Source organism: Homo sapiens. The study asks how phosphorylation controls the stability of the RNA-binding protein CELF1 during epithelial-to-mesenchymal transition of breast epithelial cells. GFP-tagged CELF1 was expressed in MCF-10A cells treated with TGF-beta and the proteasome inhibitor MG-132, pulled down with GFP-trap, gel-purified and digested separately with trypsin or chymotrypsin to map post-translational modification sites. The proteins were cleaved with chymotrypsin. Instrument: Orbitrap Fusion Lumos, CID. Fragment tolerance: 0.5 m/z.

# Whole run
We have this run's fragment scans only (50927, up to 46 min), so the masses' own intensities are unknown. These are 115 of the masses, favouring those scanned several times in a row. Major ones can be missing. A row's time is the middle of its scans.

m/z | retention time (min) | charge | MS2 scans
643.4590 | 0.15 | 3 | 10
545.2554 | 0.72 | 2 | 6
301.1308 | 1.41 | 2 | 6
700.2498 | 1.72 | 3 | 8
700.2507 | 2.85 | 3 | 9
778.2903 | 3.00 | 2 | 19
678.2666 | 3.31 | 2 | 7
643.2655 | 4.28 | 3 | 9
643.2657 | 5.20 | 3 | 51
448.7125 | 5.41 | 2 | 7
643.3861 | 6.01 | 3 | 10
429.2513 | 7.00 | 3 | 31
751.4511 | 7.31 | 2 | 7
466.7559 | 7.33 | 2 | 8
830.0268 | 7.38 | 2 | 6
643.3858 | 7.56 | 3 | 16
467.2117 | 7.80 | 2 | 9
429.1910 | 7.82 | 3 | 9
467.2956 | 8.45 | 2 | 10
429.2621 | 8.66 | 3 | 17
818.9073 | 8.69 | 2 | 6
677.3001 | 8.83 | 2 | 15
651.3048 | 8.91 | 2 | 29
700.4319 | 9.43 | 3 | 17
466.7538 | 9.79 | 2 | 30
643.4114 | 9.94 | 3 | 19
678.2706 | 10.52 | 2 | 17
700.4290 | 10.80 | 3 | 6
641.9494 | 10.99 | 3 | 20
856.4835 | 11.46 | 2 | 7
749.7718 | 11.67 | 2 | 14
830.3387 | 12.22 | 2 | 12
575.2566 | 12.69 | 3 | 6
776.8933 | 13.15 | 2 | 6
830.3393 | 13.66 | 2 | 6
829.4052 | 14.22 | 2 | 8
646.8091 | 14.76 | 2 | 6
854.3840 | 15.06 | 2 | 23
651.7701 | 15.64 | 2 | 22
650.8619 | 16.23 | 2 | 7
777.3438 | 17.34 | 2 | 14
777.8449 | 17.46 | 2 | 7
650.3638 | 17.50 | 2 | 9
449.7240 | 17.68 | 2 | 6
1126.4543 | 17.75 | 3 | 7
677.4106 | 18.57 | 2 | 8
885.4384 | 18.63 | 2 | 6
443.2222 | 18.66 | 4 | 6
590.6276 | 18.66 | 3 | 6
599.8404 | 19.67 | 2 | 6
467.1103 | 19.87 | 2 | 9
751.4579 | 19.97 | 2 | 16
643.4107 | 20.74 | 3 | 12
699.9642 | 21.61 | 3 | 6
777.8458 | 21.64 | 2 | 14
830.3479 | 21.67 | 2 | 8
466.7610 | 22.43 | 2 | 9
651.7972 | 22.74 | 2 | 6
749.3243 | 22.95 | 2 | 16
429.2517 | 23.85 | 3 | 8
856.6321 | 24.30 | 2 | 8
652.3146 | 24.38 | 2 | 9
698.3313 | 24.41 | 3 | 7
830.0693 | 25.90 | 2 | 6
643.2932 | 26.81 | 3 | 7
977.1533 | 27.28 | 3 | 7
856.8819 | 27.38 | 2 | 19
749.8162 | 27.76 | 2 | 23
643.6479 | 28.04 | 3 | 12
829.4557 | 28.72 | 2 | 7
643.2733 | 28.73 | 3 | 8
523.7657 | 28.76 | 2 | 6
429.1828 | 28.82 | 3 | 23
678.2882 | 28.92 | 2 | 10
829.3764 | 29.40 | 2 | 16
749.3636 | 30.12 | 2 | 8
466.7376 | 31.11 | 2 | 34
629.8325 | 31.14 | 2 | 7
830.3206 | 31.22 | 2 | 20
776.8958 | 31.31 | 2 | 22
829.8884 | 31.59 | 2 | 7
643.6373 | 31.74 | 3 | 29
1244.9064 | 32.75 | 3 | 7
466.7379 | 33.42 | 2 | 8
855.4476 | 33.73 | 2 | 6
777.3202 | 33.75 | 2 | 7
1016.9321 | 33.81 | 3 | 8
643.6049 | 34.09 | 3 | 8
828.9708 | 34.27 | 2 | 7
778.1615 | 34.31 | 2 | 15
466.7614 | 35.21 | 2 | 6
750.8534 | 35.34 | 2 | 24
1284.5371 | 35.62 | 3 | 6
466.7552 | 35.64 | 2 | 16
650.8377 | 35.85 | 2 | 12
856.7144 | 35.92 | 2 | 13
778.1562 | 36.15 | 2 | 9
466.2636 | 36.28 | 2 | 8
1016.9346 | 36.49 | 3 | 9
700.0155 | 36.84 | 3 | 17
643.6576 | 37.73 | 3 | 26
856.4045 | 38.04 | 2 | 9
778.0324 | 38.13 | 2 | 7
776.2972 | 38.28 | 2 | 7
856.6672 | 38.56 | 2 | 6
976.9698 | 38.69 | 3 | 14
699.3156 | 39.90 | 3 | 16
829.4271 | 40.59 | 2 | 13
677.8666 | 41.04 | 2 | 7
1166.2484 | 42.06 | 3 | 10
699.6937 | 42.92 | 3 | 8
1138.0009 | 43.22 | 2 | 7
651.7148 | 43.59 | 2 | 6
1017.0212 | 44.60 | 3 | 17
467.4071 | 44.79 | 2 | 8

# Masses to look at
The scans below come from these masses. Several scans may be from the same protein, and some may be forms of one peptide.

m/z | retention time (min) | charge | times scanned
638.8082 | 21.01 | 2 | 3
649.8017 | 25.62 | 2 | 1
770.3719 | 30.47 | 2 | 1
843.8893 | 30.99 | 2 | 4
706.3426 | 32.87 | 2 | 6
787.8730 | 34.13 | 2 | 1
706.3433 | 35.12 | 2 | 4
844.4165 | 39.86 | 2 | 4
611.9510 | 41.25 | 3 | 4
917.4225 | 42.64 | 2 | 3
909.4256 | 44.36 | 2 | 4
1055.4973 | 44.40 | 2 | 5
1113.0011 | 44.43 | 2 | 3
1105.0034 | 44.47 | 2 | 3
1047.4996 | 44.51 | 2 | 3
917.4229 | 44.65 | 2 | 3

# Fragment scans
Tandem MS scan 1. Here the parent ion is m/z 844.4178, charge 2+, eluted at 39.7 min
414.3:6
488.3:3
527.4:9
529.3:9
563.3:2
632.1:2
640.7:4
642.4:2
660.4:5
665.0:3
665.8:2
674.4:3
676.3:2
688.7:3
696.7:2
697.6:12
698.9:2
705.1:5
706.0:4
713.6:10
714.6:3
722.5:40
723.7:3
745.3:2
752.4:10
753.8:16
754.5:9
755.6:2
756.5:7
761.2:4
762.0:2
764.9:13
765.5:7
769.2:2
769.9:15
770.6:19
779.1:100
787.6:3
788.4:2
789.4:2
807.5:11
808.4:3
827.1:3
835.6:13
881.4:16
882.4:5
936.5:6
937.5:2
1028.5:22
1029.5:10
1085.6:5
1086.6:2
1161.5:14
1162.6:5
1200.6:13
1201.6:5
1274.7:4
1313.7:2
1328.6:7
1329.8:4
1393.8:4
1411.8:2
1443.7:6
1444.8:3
Peaks accounted for: 488.3 = y4 | 660.4 = y6 | 807.5 = y7 | 936.5 = y8 | 1161.5 = y10 | 1274.7 = y11 | 414.3 = b3 | 527.4 = b4 | 752.4 = b6 | 881.4 = b7 | 1028.5 = b8 | 1085.6 = b9 | 1200.6 = b10 | 1328.6 = b11 | 1443.7 = b12 | 722.5 = b12^2 | 1393.8 = y12-18 | 697.6 = y12-18^2 | 769.9 = b13-18^2 | 779.1 = b13^2 or y13-18^2 | 835.6 = p-18^2 | 808.4 = y7 M+1 | 882.4 = b7 M+1 | 937.5 = y8 M+1 | 1029.5 = b8 M+1 | 1086.6 = b9 M+1 | 1162.6 = y10 M+1 | 1201.6 = b10 M+1 | 1329.8 = b11 M+1 | 1444.8 = b12 M+1
ID: IYHLPQEFGDQDLL
Confidence: 0.50
Not ruled out: IYHLPQEFGDQDIL, 0.50
I/L variants: identical fragment masses.
Source protein: CUGBP Elav-like family member 1 (CELF1, Q92879) (or a close relative)

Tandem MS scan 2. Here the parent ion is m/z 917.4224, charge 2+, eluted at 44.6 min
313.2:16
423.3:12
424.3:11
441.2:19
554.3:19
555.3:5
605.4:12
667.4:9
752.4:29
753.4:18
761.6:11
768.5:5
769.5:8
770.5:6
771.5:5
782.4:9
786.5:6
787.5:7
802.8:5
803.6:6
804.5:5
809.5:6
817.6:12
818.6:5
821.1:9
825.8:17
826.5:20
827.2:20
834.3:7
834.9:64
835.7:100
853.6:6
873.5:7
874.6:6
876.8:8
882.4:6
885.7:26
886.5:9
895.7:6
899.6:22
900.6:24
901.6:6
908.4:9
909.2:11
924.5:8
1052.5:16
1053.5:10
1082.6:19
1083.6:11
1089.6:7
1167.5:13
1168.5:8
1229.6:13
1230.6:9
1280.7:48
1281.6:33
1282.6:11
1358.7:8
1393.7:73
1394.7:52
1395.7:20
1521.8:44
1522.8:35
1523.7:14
Peaks accounted for: 313.2 = y2 | 441.2 = y3 | 554.3 = y4 | 667.4 = y5 | 782.4 = y6 | 1082.6 = y9 | 1229.6 = y10 | 1358.7 = y11 | 605.4 = b5 | 752.4 = b6 | 809.5 = b7 | 924.5 = b8 | 1052.5 = b9 | 1167.5 = b10 | 1280.7 = b11 | 1393.7 = b12 | 1521.8 = b13 | 761.6 = b13^2 | 834.9 = b14^2 | 423.3 = y3-18 | 908.4 = p-18^2 | 555.3 = y4 M+1 | 753.4 = b6 M+1 | 1053.5 = b9 M+1 | 1083.6 = y9 M+1 | 1168.5 = b10 M+1 | 1230.6 = y10 M+1 | 1281.6 = b11 M+1 | 1394.7 = b12 M+1 | 1522.8 = b13 M+1
ID: HLPQEFGDQDLLQM[Oxidation]F
Confidence: 0.50
Not ruled out: HLPQEFGDQDILQM[Oxidation]F, 0.50
I/L variants: identical fragment masses.
Source protein: CUGBP Elav-like family member 1 (CELF1, Q92879) (or a close relative)

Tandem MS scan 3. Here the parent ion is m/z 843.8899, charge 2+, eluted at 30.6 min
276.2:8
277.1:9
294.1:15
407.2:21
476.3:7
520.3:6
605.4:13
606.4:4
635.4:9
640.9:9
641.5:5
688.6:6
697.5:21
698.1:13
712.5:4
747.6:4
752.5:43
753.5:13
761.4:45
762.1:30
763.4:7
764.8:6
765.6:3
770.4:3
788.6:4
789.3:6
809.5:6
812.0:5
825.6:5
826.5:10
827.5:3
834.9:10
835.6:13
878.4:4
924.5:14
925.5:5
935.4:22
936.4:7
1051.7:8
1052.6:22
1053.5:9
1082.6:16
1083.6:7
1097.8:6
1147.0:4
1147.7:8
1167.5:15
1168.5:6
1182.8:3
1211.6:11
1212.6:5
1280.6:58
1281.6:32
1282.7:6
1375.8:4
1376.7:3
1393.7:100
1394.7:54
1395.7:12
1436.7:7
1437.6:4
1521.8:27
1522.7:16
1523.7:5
Peaks accounted for: 294.1 = y2 | 407.2 = y3 | 520.3 = y4 | 635.4 = y5 | 763.4 = y6 | 878.4 = y7 | 935.4 = y8 | 1082.6 = y9 | 1211.6 = y10 | 1436.7 = y12 | 476.3 = b4 | 605.4 = b5 | 752.5 = b6 | 809.5 = b7 | 924.5 = b8 | 1052.6 = b9 | 1167.5 = b10 | 1280.6 = b11 | 640.9 = b11^2 | 1393.7 = b12 | 697.5 = b12^2 | 1521.8 = b13 | 761.4 = b13^2 | 276.2 = y2-18 | 277.1 = y2-17 | 1375.8 = b12-18 | 834.9 = p-18^2 | 606.4 = b5 M+1 | 753.5 = b6 M+1 | 925.5 = b8 M+1 | 936.4 = y8 M+1 | 1053.5 = b9 M+1 | 1083.6 = y9 M+1 | 1168.5 = b10 M+1 | 1212.6 = y10 M+1 | 1281.6 = b11 M+1 | 1394.7 = b12 M+1 | 1437.6 = y12 M+1 | 1522.7 = b13 M+1
ID: HLPQEFGDQDILQM[Oxidation]
Confidence: 0.50
Not ruled out: HLPQEFGDQDLLQM[Oxidation], 0.50
I/L variants: identical fragment masses.
Source protein: CUGBP Elav-like family member 1 (CELF1, Q92879) (or a close relative)

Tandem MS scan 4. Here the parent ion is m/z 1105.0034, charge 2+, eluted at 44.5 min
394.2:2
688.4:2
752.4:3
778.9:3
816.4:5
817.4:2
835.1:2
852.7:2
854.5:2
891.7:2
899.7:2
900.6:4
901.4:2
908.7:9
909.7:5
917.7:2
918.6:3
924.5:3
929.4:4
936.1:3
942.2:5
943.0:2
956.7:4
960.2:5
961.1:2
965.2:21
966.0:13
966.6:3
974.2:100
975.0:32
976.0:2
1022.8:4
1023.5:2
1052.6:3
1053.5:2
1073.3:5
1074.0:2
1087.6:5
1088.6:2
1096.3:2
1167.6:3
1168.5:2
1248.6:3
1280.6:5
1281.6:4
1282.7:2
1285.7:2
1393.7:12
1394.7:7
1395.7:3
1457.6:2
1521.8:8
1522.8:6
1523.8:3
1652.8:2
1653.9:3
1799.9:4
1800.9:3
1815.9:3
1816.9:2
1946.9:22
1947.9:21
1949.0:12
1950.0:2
Peaks accounted for: 394.2 = y3 | 688.4 = y5 | 816.4 = y6 | 929.4 = y7 | 1285.7 = y10 | 1457.6 = y12 | 752.4 = b6 | 924.5 = b8 | 1052.6 = b9 | 1167.6 = b10 | 1280.6 = b11 | 1393.7 = b12 | 1521.8 = b13 | 1815.9 = b15 | 908.7 = b15^2 | 1946.9 = b16 | 974.2 = b16^2 | 965.2 = b16-18^2 | 817.4 = y6 M+1 | 1053.5 = b9 M+1 | 1168.5 = b10 M+1 | 1281.6 = b11 M+1 | 1394.7 = b12 M+1 | 1522.8 = b13 M+1 | 1816.9 = b15 M+1 | 1947.9 = b16 M+1
ID: HLPQEFGDQDILQM[Oxidation]FMPF
Confidence: 0.55
Not ruled out: HLPQEFGDQDILQMFM[Oxidation]PF, 0.20; HLPQEFGDQDLLQMFM[Oxidation]PF, 0.20
Source protein: CUGBP Elav-like family member 1 (CELF1, Q92879) (or a close relative)

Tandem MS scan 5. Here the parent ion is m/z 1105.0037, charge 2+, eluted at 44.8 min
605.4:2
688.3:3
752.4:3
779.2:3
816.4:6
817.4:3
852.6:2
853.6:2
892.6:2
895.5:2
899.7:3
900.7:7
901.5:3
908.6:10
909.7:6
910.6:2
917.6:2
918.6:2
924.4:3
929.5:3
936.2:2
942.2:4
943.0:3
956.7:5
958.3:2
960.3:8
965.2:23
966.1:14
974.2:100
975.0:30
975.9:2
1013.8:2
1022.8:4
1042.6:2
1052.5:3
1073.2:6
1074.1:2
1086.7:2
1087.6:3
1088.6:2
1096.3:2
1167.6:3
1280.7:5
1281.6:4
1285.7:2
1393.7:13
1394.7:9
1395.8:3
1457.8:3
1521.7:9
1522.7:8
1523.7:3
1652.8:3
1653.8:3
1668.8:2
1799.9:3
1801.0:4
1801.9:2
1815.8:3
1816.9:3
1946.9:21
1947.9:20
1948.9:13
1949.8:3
Peaks accounted for: 688.3 = y5 | 816.4 = y6 | 929.5 = y7 | 1042.6 = y8 | 1457.8 = y12 | 605.4 = b5 | 752.4 = b6 | 924.4 = b8 | 1052.5 = b9 | 1167.6 = b10 | 1280.7 = b11 | 1393.7 = b12 | 1521.7 = b13 | 1668.8 = b14 | 1815.8 = b15 | 908.6 = b15^2 | 1946.9 = b16 | 974.2 = b16^2 | 817.4 = y6 M+1 | 1281.6 = b11 M+1 | 1394.7 = b12 M+1 | 1522.7 = b13 M+1 | 1816.9 = b15 M+1 | 1947.9 = b16 M+1
ID: HLPQEFGDQDILQM[Oxidation]FMPF
Confidence: 0.40
Not ruled out: HLPQEFGDQDILQMFM[Oxidation]PF, 0.30; HLPQEFGDQDLLQMFM[Oxidation]PF, 0.30
Source protein: CUGBP Elav-like family member 1 (CELF1, Q92879) (or a close relative)

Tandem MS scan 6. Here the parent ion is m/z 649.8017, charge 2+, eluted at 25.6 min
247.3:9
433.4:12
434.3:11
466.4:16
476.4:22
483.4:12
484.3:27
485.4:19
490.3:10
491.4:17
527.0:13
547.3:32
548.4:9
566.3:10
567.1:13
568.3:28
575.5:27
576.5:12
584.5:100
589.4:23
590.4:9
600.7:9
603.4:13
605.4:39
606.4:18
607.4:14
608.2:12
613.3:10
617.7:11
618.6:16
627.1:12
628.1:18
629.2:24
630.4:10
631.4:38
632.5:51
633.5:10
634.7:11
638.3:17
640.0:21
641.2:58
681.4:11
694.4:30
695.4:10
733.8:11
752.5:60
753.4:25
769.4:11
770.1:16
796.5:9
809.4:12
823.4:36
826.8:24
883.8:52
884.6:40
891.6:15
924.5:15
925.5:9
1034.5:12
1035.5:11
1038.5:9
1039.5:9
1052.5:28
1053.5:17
Peaks accounted for: 247.3 = y2 | 490.3 = y4 | 547.3 = y5 | 694.4 = y6 | 823.4 = y7 | 476.4 = b4 | 605.4 = b5 | 752.5 = b6 | 809.4 = b7 | 924.5 = b8 | 1052.5 = b9 | 584.5 = b10^2 | 1034.5 = b9-18 | 641.2 = p-18^2 | 548.4 = y5 M+1 | 606.4 = b5 M+1 | 695.4 = y6 M+1 | 753.4 = b6 M+1 | 925.5 = b8 M+1 | 1053.5 = b9 M+1
ID: HLPQEFGDQDL
Confidence: 0.50
Not ruled out: HLPQEFGDQDI, 0.50
I/L variants: identical fragment masses.
Source protein: CUGBP Elav-like family member 1 (CELF1, Q92879) (or a close relative)

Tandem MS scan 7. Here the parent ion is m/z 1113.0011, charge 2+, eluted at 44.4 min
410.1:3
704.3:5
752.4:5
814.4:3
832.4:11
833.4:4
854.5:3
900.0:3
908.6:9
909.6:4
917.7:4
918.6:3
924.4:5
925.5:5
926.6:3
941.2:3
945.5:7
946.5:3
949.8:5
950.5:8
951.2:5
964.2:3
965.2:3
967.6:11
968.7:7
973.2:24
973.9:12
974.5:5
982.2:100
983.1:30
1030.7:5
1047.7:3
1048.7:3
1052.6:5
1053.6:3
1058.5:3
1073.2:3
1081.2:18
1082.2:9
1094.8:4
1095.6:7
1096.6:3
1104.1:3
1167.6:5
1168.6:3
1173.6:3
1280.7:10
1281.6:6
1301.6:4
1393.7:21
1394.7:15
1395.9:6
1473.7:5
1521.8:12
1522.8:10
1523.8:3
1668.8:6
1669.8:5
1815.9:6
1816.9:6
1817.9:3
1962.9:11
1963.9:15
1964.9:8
Peaks accounted for: 410.1 = y3 | 704.3 = y5 | 832.4 = y6 | 945.5 = y7 | 1058.5 = y8 | 1173.6 = y9 | 1301.6 = y10 | 1473.7 = y12 | 752.4 = b6 | 924.4 = b8 | 1052.6 = b9 | 1167.6 = b10 | 1280.7 = b11 | 1393.7 = b12 | 1521.8 = b13 | 1668.8 = b14 | 1815.9 = b15 | 908.6 = b15^2 | 1962.9 = b16 | 982.2 = b16^2 | 814.4 = y6-18 | 973.2 = b16-18^2 | 1104.1 = p-18^2 | 833.4 = y6 M+1 | 946.5 = y7 M+1 | 1053.6 = b9 M+1 | 1168.6 = b10 M+1 | 1281.6 = b11 M+1 | 1394.7 = b12 M+1 | 1522.8 = b13 M+1 | 1669.8 = b14 M+1 | 1816.9 = b15 M+1 | 1963.9 = b16 M+1
ID: HLPQEFGDQDILQM[Oxidation]FM[Oxidation]PF
Confidence: 0.50
Not ruled out: HLPQEFGDQDLLQM[Oxidation]FM[Oxidation]PF, 0.50
I/L variants: identical fragment masses.
Source protein: CUGBP Elav-like family member 1 (CELF1, Q92879) (or a close relative)

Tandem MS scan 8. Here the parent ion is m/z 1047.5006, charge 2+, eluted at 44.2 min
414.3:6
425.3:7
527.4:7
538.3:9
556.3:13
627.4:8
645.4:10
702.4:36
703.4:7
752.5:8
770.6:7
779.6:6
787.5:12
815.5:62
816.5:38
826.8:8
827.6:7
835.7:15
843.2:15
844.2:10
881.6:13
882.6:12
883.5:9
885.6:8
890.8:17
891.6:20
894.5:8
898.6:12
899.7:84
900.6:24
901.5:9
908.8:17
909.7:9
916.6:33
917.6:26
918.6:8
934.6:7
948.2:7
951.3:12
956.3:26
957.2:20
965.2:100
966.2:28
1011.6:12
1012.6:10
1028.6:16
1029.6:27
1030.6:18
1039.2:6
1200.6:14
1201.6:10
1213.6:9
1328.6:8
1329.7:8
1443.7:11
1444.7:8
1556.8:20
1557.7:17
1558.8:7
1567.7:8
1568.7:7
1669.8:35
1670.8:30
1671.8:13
Peaks accounted for: 425.3 = y3 | 538.3 = y4 | 894.5 = y7 | 1213.6 = y10 | 1567.7 = y13 | 414.3 = b3 | 527.4 = b4 | 752.5 = b6 | 881.6 = b7 | 1028.6 = b8 | 1200.6 = b10 | 1328.6 = b11 | 1443.7 = b12 | 1556.8 = b13 | 1669.8 = b14 | 835.7 = b14^2 | 899.7 = b15^2 | 965.2 = b16^2 | 1011.6 = b8-17 | 1201.6 = b10 M+1 | 1329.7 = b11 M+1 | 1444.7 = b12 M+1 | 1557.7 = b13 M+1 | 1568.7 = y13 M+1 | 1670.8 = b14 M+1
ID: IYHLPQEFGDQDILQMF
Confidence: 0.50
Not ruled out: IYHLPQEFGDQDLLQMF, 0.50
I/L variants: identical fragment masses.
Source protein: CUGBP Elav-like family member 1 (CELF1, Q92879) (or a close relative)

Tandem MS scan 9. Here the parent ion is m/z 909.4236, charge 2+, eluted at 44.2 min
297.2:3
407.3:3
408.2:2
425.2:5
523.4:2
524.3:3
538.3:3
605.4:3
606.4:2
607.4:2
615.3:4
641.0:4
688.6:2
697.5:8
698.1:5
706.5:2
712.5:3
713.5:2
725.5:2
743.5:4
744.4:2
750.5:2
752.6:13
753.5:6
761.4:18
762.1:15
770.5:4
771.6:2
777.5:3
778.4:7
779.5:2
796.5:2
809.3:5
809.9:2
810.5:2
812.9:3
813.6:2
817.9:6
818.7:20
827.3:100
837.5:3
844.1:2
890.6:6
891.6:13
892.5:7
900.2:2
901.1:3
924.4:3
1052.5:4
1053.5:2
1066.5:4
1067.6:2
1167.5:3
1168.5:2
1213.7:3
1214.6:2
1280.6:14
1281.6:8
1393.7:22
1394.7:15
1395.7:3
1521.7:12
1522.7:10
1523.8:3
Peaks accounted for: 297.2 = y2 | 425.2 = y3 | 538.3 = y4 | 1066.5 = y9 | 1213.7 = y10 | 605.4 = b5 | 924.4 = b8 | 1052.5 = b9 | 1167.5 = b10 | 1280.6 = b11 | 1393.7 = b12 | 697.5 = b12^2 | 1521.7 = b13 | 761.4 = b13^2 | 827.3 = b14^2 | 407.3 = y3-18 | 752.6 = b13-18^2 or b6 | 1053.5 = b9 M+1 | 1067.6 = y9 M+1 | 1168.5 = b10 M+1 | 1214.6 = y10 M+1 | 1281.6 = b11 M+1 | 1394.7 = b12 M+1 | 1522.7 = b13 M+1
ID: HLPQEFGDQDLLQMF
Confidence: 0.50
Not ruled out: HLPQEFGDQDILQMF, 0.50
I/L variants: identical fragment masses.
Source protein: CUGBP Elav-like family member 1 (CELF1, Q92879) (or a close relative)

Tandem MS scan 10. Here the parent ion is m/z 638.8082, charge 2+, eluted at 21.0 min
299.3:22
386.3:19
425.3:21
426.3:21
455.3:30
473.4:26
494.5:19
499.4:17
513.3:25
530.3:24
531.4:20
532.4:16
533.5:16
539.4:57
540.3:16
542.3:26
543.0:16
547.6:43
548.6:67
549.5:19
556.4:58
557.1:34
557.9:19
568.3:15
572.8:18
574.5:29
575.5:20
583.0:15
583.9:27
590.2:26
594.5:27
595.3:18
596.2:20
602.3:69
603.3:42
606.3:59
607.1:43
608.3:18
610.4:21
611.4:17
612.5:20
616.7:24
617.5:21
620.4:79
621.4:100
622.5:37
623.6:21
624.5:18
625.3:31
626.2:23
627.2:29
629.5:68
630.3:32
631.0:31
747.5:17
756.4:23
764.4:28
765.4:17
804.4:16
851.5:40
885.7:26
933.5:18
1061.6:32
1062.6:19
Peaks accounted for: 747.5 = y7 | 804.4 = y8 | 933.5 = y9 | 1061.6 = y10 | 473.4 = b4 | 530.3 = b5 | 627.2 = b6 | 756.4 = b7 | 556.4 = b11^2 | 455.3 = b4-18 | 513.3 = b5-17 | 629.5 = p-18^2 | 1062.6 = y10 M+1
ID: SQKEGPEGANLF
Confidence: 0.99
Source protein: CUGBP Elav-like family member 1 (CELF1, Q92879) (or a close relative)

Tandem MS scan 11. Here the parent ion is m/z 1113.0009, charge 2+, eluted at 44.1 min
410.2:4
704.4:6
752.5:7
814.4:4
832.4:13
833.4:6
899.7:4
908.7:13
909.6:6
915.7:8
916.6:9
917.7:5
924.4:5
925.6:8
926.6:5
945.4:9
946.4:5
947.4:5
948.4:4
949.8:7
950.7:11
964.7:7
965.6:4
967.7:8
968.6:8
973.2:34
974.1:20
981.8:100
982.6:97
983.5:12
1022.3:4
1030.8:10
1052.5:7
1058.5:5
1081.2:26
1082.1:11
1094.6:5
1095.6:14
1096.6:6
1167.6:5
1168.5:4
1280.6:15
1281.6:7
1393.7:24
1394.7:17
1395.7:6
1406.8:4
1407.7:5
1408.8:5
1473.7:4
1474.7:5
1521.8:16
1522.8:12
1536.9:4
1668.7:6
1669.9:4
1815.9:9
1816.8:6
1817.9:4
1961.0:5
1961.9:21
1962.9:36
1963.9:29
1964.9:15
Peaks accounted for: 410.2 = y3 | 704.4 = y5 | 832.4 = y6 | 945.4 = y7 | 1058.5 = y8 | 1473.7 = y12 | 752.5 = b6 | 924.4 = b8 | 1052.5 = b9 | 1167.6 = b10 | 1280.6 = b11 | 1393.7 = b12 | 1521.8 = b13 | 1668.7 = b14 | 1815.9 = b15 | 908.7 = b15^2 | 1962.9 = b16 | 981.8 = b16^2 | 814.4 = y6-18 | 973.2 = b16-18^2 | 833.4 = y6 M+1 | 946.4 = y7 M+1 | 1168.5 = b10 M+1 | 1281.6 = b11 M+1 | 1394.7 = b12 M+1 | 1522.8 = b13 M+1 | 1669.9 = b14 M+1 | 1816.8 = b15 M+1 | 1963.9 = b16 M+1
ID: HLPQEFGDQDILQM[Oxidation]FM[Oxidation]PF
Confidence: 0.50
Not ruled out: HLPQEFGDQDLLQM[Oxidation]FM[Oxidation]PF, 0.50
I/L variants: identical fragment masses.
Source protein: CUGBP Elav-like family member 1 (CELF1, Q92879) (or a close relative)

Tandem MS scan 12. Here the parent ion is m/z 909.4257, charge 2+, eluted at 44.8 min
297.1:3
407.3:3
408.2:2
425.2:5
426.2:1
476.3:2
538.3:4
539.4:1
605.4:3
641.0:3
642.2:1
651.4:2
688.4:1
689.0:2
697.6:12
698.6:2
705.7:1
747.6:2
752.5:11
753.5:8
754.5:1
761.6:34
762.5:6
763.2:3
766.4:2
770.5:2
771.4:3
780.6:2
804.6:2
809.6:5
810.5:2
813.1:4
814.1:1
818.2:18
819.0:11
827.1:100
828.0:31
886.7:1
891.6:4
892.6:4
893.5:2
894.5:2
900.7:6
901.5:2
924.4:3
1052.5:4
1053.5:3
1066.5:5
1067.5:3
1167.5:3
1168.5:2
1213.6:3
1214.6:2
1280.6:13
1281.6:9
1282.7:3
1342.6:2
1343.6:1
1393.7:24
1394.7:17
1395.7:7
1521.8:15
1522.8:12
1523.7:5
Peaks accounted for: 297.1 = y2 | 425.2 = y3 | 538.3 = y4 | 766.4 = y6 | 894.5 = y7 | 1066.5 = y9 | 1213.6 = y10 | 476.3 = b4 | 605.4 = b5 | 752.5 = b6 | 809.6 = b7 | 924.4 = b8 | 1052.5 = b9 | 1167.5 = b10 | 1280.6 = b11 | 1393.7 = b12 | 697.6 = b12^2 | 1521.8 = b13 | 761.6 = b13^2 | 827.1 = b14^2 | 407.3 = y3-18 | 900.7 = p-18^2 | 426.2 = y3 M+1 | 539.4 = y4 M+1 | 810.5 = b7 M+1 | 1053.5 = b9 M+1 | 1067.5 = y9 M+1 | 1168.5 = b10 M+1 | 1214.6 = y10 M+1 | 1281.6 = b11 M+1 | 1394.7 = b12 M+1 | 1522.8 = b13 M+1
ID: HLPQEFGDQDLLQMF
Confidence: 0.50
Not ruled out: HLPQEFGDQDILQMF, 0.50
I/L variants: identical fragment masses.
Source protein: CUGBP Elav-like family member 1 (CELF1, Q92879) (or a close relative)

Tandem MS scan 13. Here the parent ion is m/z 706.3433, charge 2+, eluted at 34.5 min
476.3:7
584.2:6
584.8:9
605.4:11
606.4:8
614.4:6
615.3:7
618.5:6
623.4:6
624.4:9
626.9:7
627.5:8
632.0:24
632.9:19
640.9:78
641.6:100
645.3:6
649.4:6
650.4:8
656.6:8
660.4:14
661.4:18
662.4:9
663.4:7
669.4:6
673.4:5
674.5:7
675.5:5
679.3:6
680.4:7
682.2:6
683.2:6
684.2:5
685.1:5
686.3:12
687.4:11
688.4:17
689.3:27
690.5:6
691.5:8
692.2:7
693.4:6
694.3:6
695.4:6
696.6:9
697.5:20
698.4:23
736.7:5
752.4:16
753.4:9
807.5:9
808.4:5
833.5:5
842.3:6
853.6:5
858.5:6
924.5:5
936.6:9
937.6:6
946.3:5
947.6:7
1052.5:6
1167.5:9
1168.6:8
Peaks accounted for: 660.4 = y6 | 807.5 = y7 | 936.6 = y8 | 476.3 = b4 | 605.4 = b5 | 752.4 = b6 | 924.5 = b8 | 1052.5 = b9 | 1167.5 = b10 | 640.9 = b11^2 | 697.5 = p-18^2 | 753.4 = b6 M+1 | 808.4 = y7 M+1 | 937.6 = y8 M+1 | 1168.6 = b10 M+1
ID: HLPQEFGDQDLL
Confidence: 0.50
Not ruled out: HLPQEFGDQDIL, 0.50
I/L variants: identical fragment masses.
Source protein: CUGBP Elav-like family member 1 (CELF1, Q92879) (or a close relative)

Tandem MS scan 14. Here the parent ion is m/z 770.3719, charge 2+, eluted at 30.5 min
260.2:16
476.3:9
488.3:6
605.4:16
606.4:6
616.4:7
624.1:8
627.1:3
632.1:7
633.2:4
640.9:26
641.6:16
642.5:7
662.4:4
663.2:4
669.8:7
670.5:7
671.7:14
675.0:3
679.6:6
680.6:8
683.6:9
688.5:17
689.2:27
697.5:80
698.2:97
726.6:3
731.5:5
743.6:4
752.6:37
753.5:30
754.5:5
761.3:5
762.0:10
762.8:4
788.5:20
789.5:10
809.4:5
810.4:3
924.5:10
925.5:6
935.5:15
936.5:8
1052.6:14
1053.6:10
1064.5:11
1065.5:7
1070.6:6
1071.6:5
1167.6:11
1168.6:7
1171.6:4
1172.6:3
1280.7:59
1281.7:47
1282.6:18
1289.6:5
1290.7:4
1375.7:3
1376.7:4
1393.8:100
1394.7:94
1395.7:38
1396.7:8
Peaks accounted for: 260.2 = y2 | 488.3 = y4 | 616.4 = y5 | 731.5 = y6 | 788.5 = y7 | 935.5 = y8 | 1064.5 = y9 | 1289.6 = y11 | 476.3 = b4 | 605.4 = b5 | 752.6 = b6 | 809.4 = b7 | 924.5 = b8 | 1052.6 = b9 | 1167.6 = b10 | 1280.7 = b11 | 640.9 = b11^2 | 1393.8 = b12 | 697.5 = b12^2 | 1375.7 = b12-18 | 1376.7 = b12-17 | 606.4 = b5 M+1 | 789.5 = y7 M+1 | 810.4 = b7 M+1 | 925.5 = b8 M+1 | 936.5 = y8 M+1 | 1053.6 = b9 M+1 | 1065.5 = y9 M+1 | 1168.6 = b10 M+1 | 1281.7 = b11 M+1 | 1290.7 = y11 M+1 | 1394.7 = b12 M+1
ID: HLPQEFGDQDILQ
Confidence: 0.50
Not ruled out: HLPQEFGDQDLLQ, 0.50
I/L variants: identical fragment masses.
Source protein: CUGBP Elav-like family member 1 (CELF1, Q92879) (or a close relative)

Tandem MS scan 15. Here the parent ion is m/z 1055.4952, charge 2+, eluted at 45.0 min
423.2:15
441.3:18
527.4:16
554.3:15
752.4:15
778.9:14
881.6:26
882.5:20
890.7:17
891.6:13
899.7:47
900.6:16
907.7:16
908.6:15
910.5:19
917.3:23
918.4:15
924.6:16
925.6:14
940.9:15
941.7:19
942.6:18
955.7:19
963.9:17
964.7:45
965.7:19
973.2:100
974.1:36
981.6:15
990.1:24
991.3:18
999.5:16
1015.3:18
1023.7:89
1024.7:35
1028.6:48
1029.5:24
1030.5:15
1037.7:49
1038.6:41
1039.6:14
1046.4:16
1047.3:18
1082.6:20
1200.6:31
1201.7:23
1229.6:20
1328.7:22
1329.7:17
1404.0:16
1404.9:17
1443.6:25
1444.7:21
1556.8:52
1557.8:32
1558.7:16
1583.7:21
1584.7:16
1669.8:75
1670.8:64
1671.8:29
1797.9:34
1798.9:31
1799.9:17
Peaks accounted for: 441.3 = y3 | 554.3 = y4 | 910.5 = y7 | 1082.6 = y9 | 1229.6 = y10 | 1583.7 = y13 | 999.5 = y16^2 | 527.4 = b4 | 752.4 = b6 | 881.6 = b7 | 1028.6 = b8 | 1200.6 = b10 | 1328.7 = b11 | 1443.6 = b12 | 1556.8 = b13 | 778.9 = b13^2 | 1669.8 = b14 | 1797.9 = b15 | 899.7 = b15^2 | 973.2 = b16^2 | 423.2 = y3-18 | 990.1 = y16-18^2 | 1046.4 = p-18^2 | 1029.5 = b8 M+1 | 1201.7 = b10 M+1 | 1329.7 = b11 M+1 | 1444.7 = b12 M+1 | 1557.8 = b13 M+1 | 1584.7 = y13 M+1 | 1670.8 = b14 M+1 | 1798.9 = b15 M+1
ID: IYHLPQEFGDQDILQM[Oxidation]F
Confidence: 0.50
Not ruled out: IYHLPQEFGDQDLLQM[Oxidation]F, 0.50
I/L variants: identical fragment masses.
Source protein: CUGBP Elav-like family member 1 (CELF1, Q92879) (or a close relative)

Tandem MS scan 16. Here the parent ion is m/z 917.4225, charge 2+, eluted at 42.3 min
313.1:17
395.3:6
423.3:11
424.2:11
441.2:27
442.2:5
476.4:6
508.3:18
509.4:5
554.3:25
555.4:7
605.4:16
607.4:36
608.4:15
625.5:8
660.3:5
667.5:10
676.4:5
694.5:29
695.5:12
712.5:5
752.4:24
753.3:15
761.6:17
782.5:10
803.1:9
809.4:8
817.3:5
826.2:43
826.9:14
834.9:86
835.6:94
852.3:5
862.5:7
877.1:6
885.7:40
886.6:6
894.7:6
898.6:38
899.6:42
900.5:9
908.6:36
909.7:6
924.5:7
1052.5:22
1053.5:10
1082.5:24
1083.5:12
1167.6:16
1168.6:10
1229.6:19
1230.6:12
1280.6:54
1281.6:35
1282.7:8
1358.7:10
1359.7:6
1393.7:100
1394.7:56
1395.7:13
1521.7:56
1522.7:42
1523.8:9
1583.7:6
Peaks accounted for: 313.1 = y2 | 441.2 = y3 | 554.3 = y4 | 667.5 = y5 | 782.5 = y6 | 1082.5 = y9 | 1229.6 = y10 | 1358.7 = y11 | 1583.7 = y13 | 476.4 = b4 | 605.4 = b5 | 752.4 = b6 | 809.4 = b7 | 924.5 = b8 | 1052.5 = b9 | 1167.6 = b10 | 1280.6 = b11 | 1393.7 = b12 | 1521.7 = b13 | 761.6 = b13^2 | 834.9 = b14^2 | 423.3 = y3-18 | 424.2 = y3-17 | 908.6 = p-18^2 | 442.2 = y3 M+1 | 555.4 = y4 M+1 | 753.3 = b6 M+1 | 1053.5 = b9 M+1 | 1083.5 = y9 M+1 | 1168.6 = b10 M+1 | 1230.6 = y10 M+1 | 1281.6 = b11 M+1 | 1359.7 = y11 M+1 | 1394.7 = b12 M+1 | 1522.7 = b13 M+1
ID: HLPQEFGDQDLLQM[Oxidation]F
Confidence: 0.50
Not ruled out: HLPQEFGDQDILQM[Oxidation]F, 0.50
I/L variants: identical fragment masses.
Source protein: CUGBP Elav-like family member 1 (CELF1, Q92879) (or a close relative)

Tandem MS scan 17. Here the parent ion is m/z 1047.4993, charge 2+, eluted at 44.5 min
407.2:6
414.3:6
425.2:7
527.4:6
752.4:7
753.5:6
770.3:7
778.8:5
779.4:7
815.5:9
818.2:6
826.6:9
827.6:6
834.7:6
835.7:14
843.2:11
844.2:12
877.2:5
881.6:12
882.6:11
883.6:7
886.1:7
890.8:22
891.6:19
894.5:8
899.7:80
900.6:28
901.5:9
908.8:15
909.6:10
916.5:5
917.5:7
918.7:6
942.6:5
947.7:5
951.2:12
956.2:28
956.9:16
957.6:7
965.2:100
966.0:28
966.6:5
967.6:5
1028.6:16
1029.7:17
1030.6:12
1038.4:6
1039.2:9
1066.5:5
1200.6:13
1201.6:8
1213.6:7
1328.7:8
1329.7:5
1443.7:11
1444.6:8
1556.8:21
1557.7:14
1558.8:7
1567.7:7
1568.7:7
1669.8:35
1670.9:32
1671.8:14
Peaks accounted for: 425.2 = y3 | 894.5 = y7 | 1066.5 = y9 | 1213.6 = y10 | 1567.7 = y13 | 414.3 = b3 | 527.4 = b4 | 752.4 = b6 | 881.6 = b7 | 1028.6 = b8 | 1200.6 = b10 | 1328.7 = b11 | 1443.7 = b12 | 1556.8 = b13 | 1669.8 = b14 | 835.7 = b14^2 | 899.7 = b15^2 | 965.2 = b16^2 | 407.2 = y3-18 | 1201.6 = b10 M+1 | 1329.7 = b11 M+1 | 1444.6 = b12 M+1 | 1557.7 = b13 M+1 | 1568.7 = y13 M+1 | 1670.9 = b14 M+1
ID: IYHLPQEFGDQDILQMF
Confidence: 0.50
Not ruled out: IYHLPQEFGDQDLLQMF, 0.50
I/L variants: identical fragment masses.
Source protein: CUGBP Elav-like family member 1 (CELF1, Q92879) (or a close relative)

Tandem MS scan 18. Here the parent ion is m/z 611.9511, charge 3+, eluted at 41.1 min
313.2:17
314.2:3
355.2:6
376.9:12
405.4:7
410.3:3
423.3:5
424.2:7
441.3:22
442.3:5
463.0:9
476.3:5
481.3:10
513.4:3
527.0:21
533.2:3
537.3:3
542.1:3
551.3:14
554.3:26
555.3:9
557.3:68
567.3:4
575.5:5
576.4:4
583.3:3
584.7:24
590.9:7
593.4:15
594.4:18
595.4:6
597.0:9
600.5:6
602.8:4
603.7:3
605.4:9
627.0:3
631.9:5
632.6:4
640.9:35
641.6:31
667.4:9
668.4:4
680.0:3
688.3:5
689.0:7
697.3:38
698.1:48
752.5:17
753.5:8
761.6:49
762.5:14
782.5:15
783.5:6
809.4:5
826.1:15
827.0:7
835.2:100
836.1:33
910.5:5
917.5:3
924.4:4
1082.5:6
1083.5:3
Peaks accounted for: 313.2 = y2 | 441.3 = y3 | 554.3 = y4 | 667.4 = y5 | 782.5 = y6 | 910.5 = y7 | 1082.5 = y9 | 476.3 = b4 | 605.4 = b5 | 752.5 = b6 | 376.9 = b6^2 | 809.4 = b7 | 405.4 = b7^2 | 924.4 = b8 | 463.0 = b8^2 | 527.0 = b9^2 | 584.7 = b10^2 | 640.9 = b11^2 | 697.3 = b12^2 | 761.6 = b13^2 | 835.2 = b14^2 | 423.3 = y3-18 | 424.2 = y3-17 | 537.3 = y4-17 | 826.1 = b14-18^2 | 442.3 = y3 M+1 | 555.3 = y4 M+1 | 668.4 = y5 M+1 | 753.5 = b6 M+1 | 783.5 = y6 M+1 | 1083.5 = y9 M+1
ID: HLPQEFGDQDLLQM[Oxidation]F
Confidence: 0.50
Not ruled out: HLPQEFGDQDILQM[Oxidation]F, 0.50
I/L variants: identical fragment masses.
Source protein: CUGBP Elav-like family member 1 (CELF1, Q92879) (or a close relative)

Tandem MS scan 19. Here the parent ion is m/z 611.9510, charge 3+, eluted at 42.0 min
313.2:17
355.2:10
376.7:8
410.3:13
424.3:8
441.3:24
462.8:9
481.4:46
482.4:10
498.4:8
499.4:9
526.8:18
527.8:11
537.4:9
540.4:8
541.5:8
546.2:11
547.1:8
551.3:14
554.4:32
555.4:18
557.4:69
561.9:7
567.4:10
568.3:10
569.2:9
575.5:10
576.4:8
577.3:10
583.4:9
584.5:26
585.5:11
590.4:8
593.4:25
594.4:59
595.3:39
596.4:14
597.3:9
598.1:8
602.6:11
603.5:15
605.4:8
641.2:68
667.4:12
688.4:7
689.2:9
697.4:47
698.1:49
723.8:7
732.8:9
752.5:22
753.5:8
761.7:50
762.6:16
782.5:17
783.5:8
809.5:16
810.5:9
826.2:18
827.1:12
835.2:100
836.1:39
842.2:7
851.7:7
Peaks accounted for: 313.2 = y2 | 441.3 = y3 | 554.4 = y4 | 667.4 = y5 | 782.5 = y6 | 605.4 = b5 | 809.5 = b7 | 462.8 = b8^2 | 526.8 = b9^2 | 584.5 = b10^2 | 641.2 = b11^2 | 697.4 = b12^2 | 761.7 = b13^2 | 835.2 = b14^2 | 424.3 = y3-17 | 688.4 = b12-18^2 | 752.5 = b6 or b13-18^2 | 783.5 = y6 M+1 | 810.5 = b7 M+1
ID: HLPQEFGDQDLLQM[Oxidation]F
Confidence: 0.50
Not ruled out: HLPQEFGDQDILQM[Oxidation]F, 0.50
I/L variants: identical fragment masses.
Source protein: CUGBP Elav-like family member 1 (CELF1, Q92879) (or a close relative)

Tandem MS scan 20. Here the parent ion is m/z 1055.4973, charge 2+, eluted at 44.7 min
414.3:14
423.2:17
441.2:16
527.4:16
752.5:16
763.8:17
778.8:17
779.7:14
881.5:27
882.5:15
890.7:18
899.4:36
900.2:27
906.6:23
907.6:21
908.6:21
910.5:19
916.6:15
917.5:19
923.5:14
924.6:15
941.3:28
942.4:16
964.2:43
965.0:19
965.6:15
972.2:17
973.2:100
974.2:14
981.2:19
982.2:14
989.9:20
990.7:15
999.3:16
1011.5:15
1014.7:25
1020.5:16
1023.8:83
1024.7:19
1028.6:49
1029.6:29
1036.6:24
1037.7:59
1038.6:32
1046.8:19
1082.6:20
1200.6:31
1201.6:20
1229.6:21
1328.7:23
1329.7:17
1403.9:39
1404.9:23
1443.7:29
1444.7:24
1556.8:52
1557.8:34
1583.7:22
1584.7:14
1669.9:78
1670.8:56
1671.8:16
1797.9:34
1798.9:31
Peaks accounted for: 441.2 = y3 | 910.5 = y7 | 1082.6 = y9 | 1229.6 = y10 | 1583.7 = y13 | 917.5 = y15^2 | 999.3 = y16^2 | 414.3 = b3 | 527.4 = b4 | 752.5 = b6 | 881.5 = b7 | 1028.6 = b8 | 1200.6 = b10 | 1328.7 = b11 | 1443.7 = b12 | 1556.8 = b13 | 1669.9 = b14 | 1797.9 = b15 | 899.4 = b15^2 | 973.2 = b16^2 | 423.2 = y3-18 | 1011.5 = b8-17 | 1046.8 = p-18^2 | 882.5 = b7 M+1 | 1029.6 = b8 M+1 | 1201.6 = b10 M+1 | 1329.7 = b11 M+1 | 1444.7 = b12 M+1 | 1557.8 = b13 M+1 | 1584.7 = y13 M+1 | 1670.8 = b14 M+1 | 1798.9 = b15 M+1
ID: IYHLPQEFGDQDILQM[Oxidation]F
Confidence: 0.50
Not ruled out: IYHLPQEFGDQDLLQM[Oxidation]F, 0.50
I/L variants: identical fragment masses.
Source protein: CUGBP Elav-like family member 1 (CELF1, Q92879) (or a close relative)

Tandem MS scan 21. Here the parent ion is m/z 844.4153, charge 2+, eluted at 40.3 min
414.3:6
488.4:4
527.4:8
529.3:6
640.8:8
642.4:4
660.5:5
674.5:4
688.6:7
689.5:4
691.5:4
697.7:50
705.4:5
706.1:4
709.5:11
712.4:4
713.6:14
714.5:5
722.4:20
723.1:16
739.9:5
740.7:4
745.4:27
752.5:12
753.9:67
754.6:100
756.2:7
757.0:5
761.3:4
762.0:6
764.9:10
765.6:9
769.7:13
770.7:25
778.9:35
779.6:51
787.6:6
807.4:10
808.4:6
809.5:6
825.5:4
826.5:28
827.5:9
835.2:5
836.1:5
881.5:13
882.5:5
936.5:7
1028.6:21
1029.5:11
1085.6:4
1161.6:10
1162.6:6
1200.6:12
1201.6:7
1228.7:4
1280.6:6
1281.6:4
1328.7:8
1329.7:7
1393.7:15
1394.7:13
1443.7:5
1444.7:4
Peaks accounted for: 488.4 = y4 | 660.5 = y6 | 807.4 = y7 | 936.5 = y8 | 1161.6 = y10 | 414.3 = b3 | 527.4 = b4 | 752.5 = b6 | 881.5 = b7 | 1028.6 = b8 | 1085.6 = b9 | 1200.6 = b10 | 1328.7 = b11 | 1443.7 = b12 | 722.4 = b12^2 | 642.4 = y6-18 | 1393.7 = y12-18 | 778.9 = b13^2 or y13-18^2 | 808.4 = y7 M+1 | 882.5 = b7 M+1 | 1029.5 = b8 M+1 | 1162.6 = y10 M+1 | 1201.6 = b10 M+1 | 1329.7 = b11 M+1 | 1444.7 = b12 M+1
ID: IYHLPQEFGDQDLL
Confidence: 0.50
Not ruled out: IYHLPQEFGDQDIL, 0.50
I/L variants: identical fragment masses.
Source protein: CUGBP Elav-like family member 1 (CELF1, Q92879) (or a close relative)

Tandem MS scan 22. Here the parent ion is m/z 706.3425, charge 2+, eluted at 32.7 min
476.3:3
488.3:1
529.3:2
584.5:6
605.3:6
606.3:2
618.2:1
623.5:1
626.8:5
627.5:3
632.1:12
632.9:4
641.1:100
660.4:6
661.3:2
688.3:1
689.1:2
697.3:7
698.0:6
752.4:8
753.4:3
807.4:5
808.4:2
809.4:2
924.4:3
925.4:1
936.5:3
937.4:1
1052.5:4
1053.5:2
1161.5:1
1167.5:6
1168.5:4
Peaks accounted for: 488.3 = y4 | 660.4 = y6 | 807.4 = y7 | 936.5 = y8 | 476.3 = b4 | 605.3 = b5 | 752.4 = b6 | 924.4 = b8 | 1052.5 = b9 | 1167.5 = b10 | 641.1 = b11^2 | 632.1 = b11-18^2 or b11-17^2 | 697.3 = p-18^2 | 606.3 = b5 M+1 | 661.3 = y6 M+1 | 753.4 = b6 M+1 | 808.4 = y7 M+1 | 925.4 = b8 M+1 | 937.4 = y8 M+1 | 1053.5 = b9 M+1 | 1168.5 = b10 M+1
ID: HLPQEFGDQDLL
Confidence: 0.50
Not ruled out: HLPQEFGDQDIL, 0.50
I/L variants: identical fragment masses.
Source protein: CUGBP Elav-like family member 1 (CELF1, Q92879) (or a close relative)

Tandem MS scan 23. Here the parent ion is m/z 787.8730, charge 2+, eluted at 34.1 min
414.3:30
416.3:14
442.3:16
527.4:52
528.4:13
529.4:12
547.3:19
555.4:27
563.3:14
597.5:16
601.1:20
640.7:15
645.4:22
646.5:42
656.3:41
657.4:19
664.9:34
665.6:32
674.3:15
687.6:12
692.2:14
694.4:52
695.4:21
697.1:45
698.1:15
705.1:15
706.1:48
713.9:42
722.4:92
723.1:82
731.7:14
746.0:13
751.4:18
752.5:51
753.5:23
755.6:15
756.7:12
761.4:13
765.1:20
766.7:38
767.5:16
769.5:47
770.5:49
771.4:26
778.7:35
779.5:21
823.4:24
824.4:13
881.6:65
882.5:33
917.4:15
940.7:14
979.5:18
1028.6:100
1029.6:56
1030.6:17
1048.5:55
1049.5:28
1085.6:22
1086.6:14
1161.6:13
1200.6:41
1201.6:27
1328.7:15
Peaks accounted for: 547.3 = y5 | 694.4 = y6 | 823.4 = y7 | 1048.5 = y9 | 1161.6 = y10 | 414.3 = b3 | 527.4 = b4 | 752.5 = b6 | 881.6 = b7 | 1028.6 = b8 | 1085.6 = b9 | 1200.6 = b10 | 1328.7 = b11 | 664.9 = b11^2 | 722.4 = b12^2 or y12-18^2 | 778.7 = p-18^2 | 528.4 = b4 M+1 | 695.4 = y6 M+1 | 753.5 = b6 M+1 | 824.4 = y7 M+1 | 882.5 = b7 M+1 | 1029.6 = b8 M+1 | 1049.5 = y9 M+1 | 1086.6 = b9 M+1 | 1201.6 = b10 M+1
ID: IYHLPQEFGDQDL
Confidence: 0.50
Not ruled out: IYHLPQEFGDQDI, 0.50
I/L variants: identical fragment masses.
Source protein: CUGBP Elav-like family member 1 (CELF1, Q92879) (or a close relative)

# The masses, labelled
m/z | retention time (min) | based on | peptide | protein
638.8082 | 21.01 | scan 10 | SQKEGPEGANLF | CELF1 (or a close relative)
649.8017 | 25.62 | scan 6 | HLPQEFGDQDL (I or L uncertain) | CELF1 (or a close relative)
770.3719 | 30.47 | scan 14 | HLPQEFGDQDILQ (I or L uncertain) | CELF1 (or a close relative)
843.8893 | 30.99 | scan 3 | HLPQEFGDQDILQM[Oxidation] (I or L uncertain) | CELF1 (or a close relative)
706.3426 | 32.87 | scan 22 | HLPQEFGDQDLL (I or L uncertain) | CELF1 (or a close relative)
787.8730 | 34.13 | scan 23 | IYHLPQEFGDQDL (I or L uncertain) | CELF1 (or a close relative)
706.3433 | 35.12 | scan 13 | HLPQEFGDQDLL (I or L uncertain) | CELF1 (or a close relative)
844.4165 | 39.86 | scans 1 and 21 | IYHLPQEFGDQDLL (I or L uncertain) | CELF1 (or a close relative)
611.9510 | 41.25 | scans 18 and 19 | HLPQEFGDQDLLQM[Oxidation]F (I or L uncertain) | CELF1 (or a close relative)
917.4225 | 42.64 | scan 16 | HLPQEFGDQDLLQM[Oxidation]F (I or L uncertain) | CELF1 (or a close relative)
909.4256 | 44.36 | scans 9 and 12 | HLPQEFGDQDLLQMF (I or L uncertain) | CELF1 (or a close relative)
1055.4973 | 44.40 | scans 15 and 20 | IYHLPQEFGDQDILQM[Oxidation]F (I or L uncertain) | CELF1 (or a close relative)
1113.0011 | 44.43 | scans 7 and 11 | HLPQEFGDQDILQM[Oxidation]FM[Oxidation]PF (I or L uncertain) | CELF1 (or a close relative)
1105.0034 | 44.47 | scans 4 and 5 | HLPQEFGDQDILQM[Oxidation]FMPF (site uncertain) | CELF1 (or a close relative)
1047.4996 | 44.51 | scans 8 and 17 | IYHLPQEFGDQDILQMF (I or L uncertain) | CELF1 (or a close relative)
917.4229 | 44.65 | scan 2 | HLPQEFGDQDLLQM[Oxidation]F (I or L uncertain) | CELF1 (or a close relative)

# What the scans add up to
- Scans 1, 2, 3, 4, 5, 6, 7, 8, 9, 10, 11, 12, 13, 14, 15, 16, 17, 18, 19, 20, 21, 22 and 23: 10 peptides of CUGBP Elav-like family member 1 (CELF1, Q92879). These scans cover residues 393-424 of its 486 residues. Each could also come from a close relative.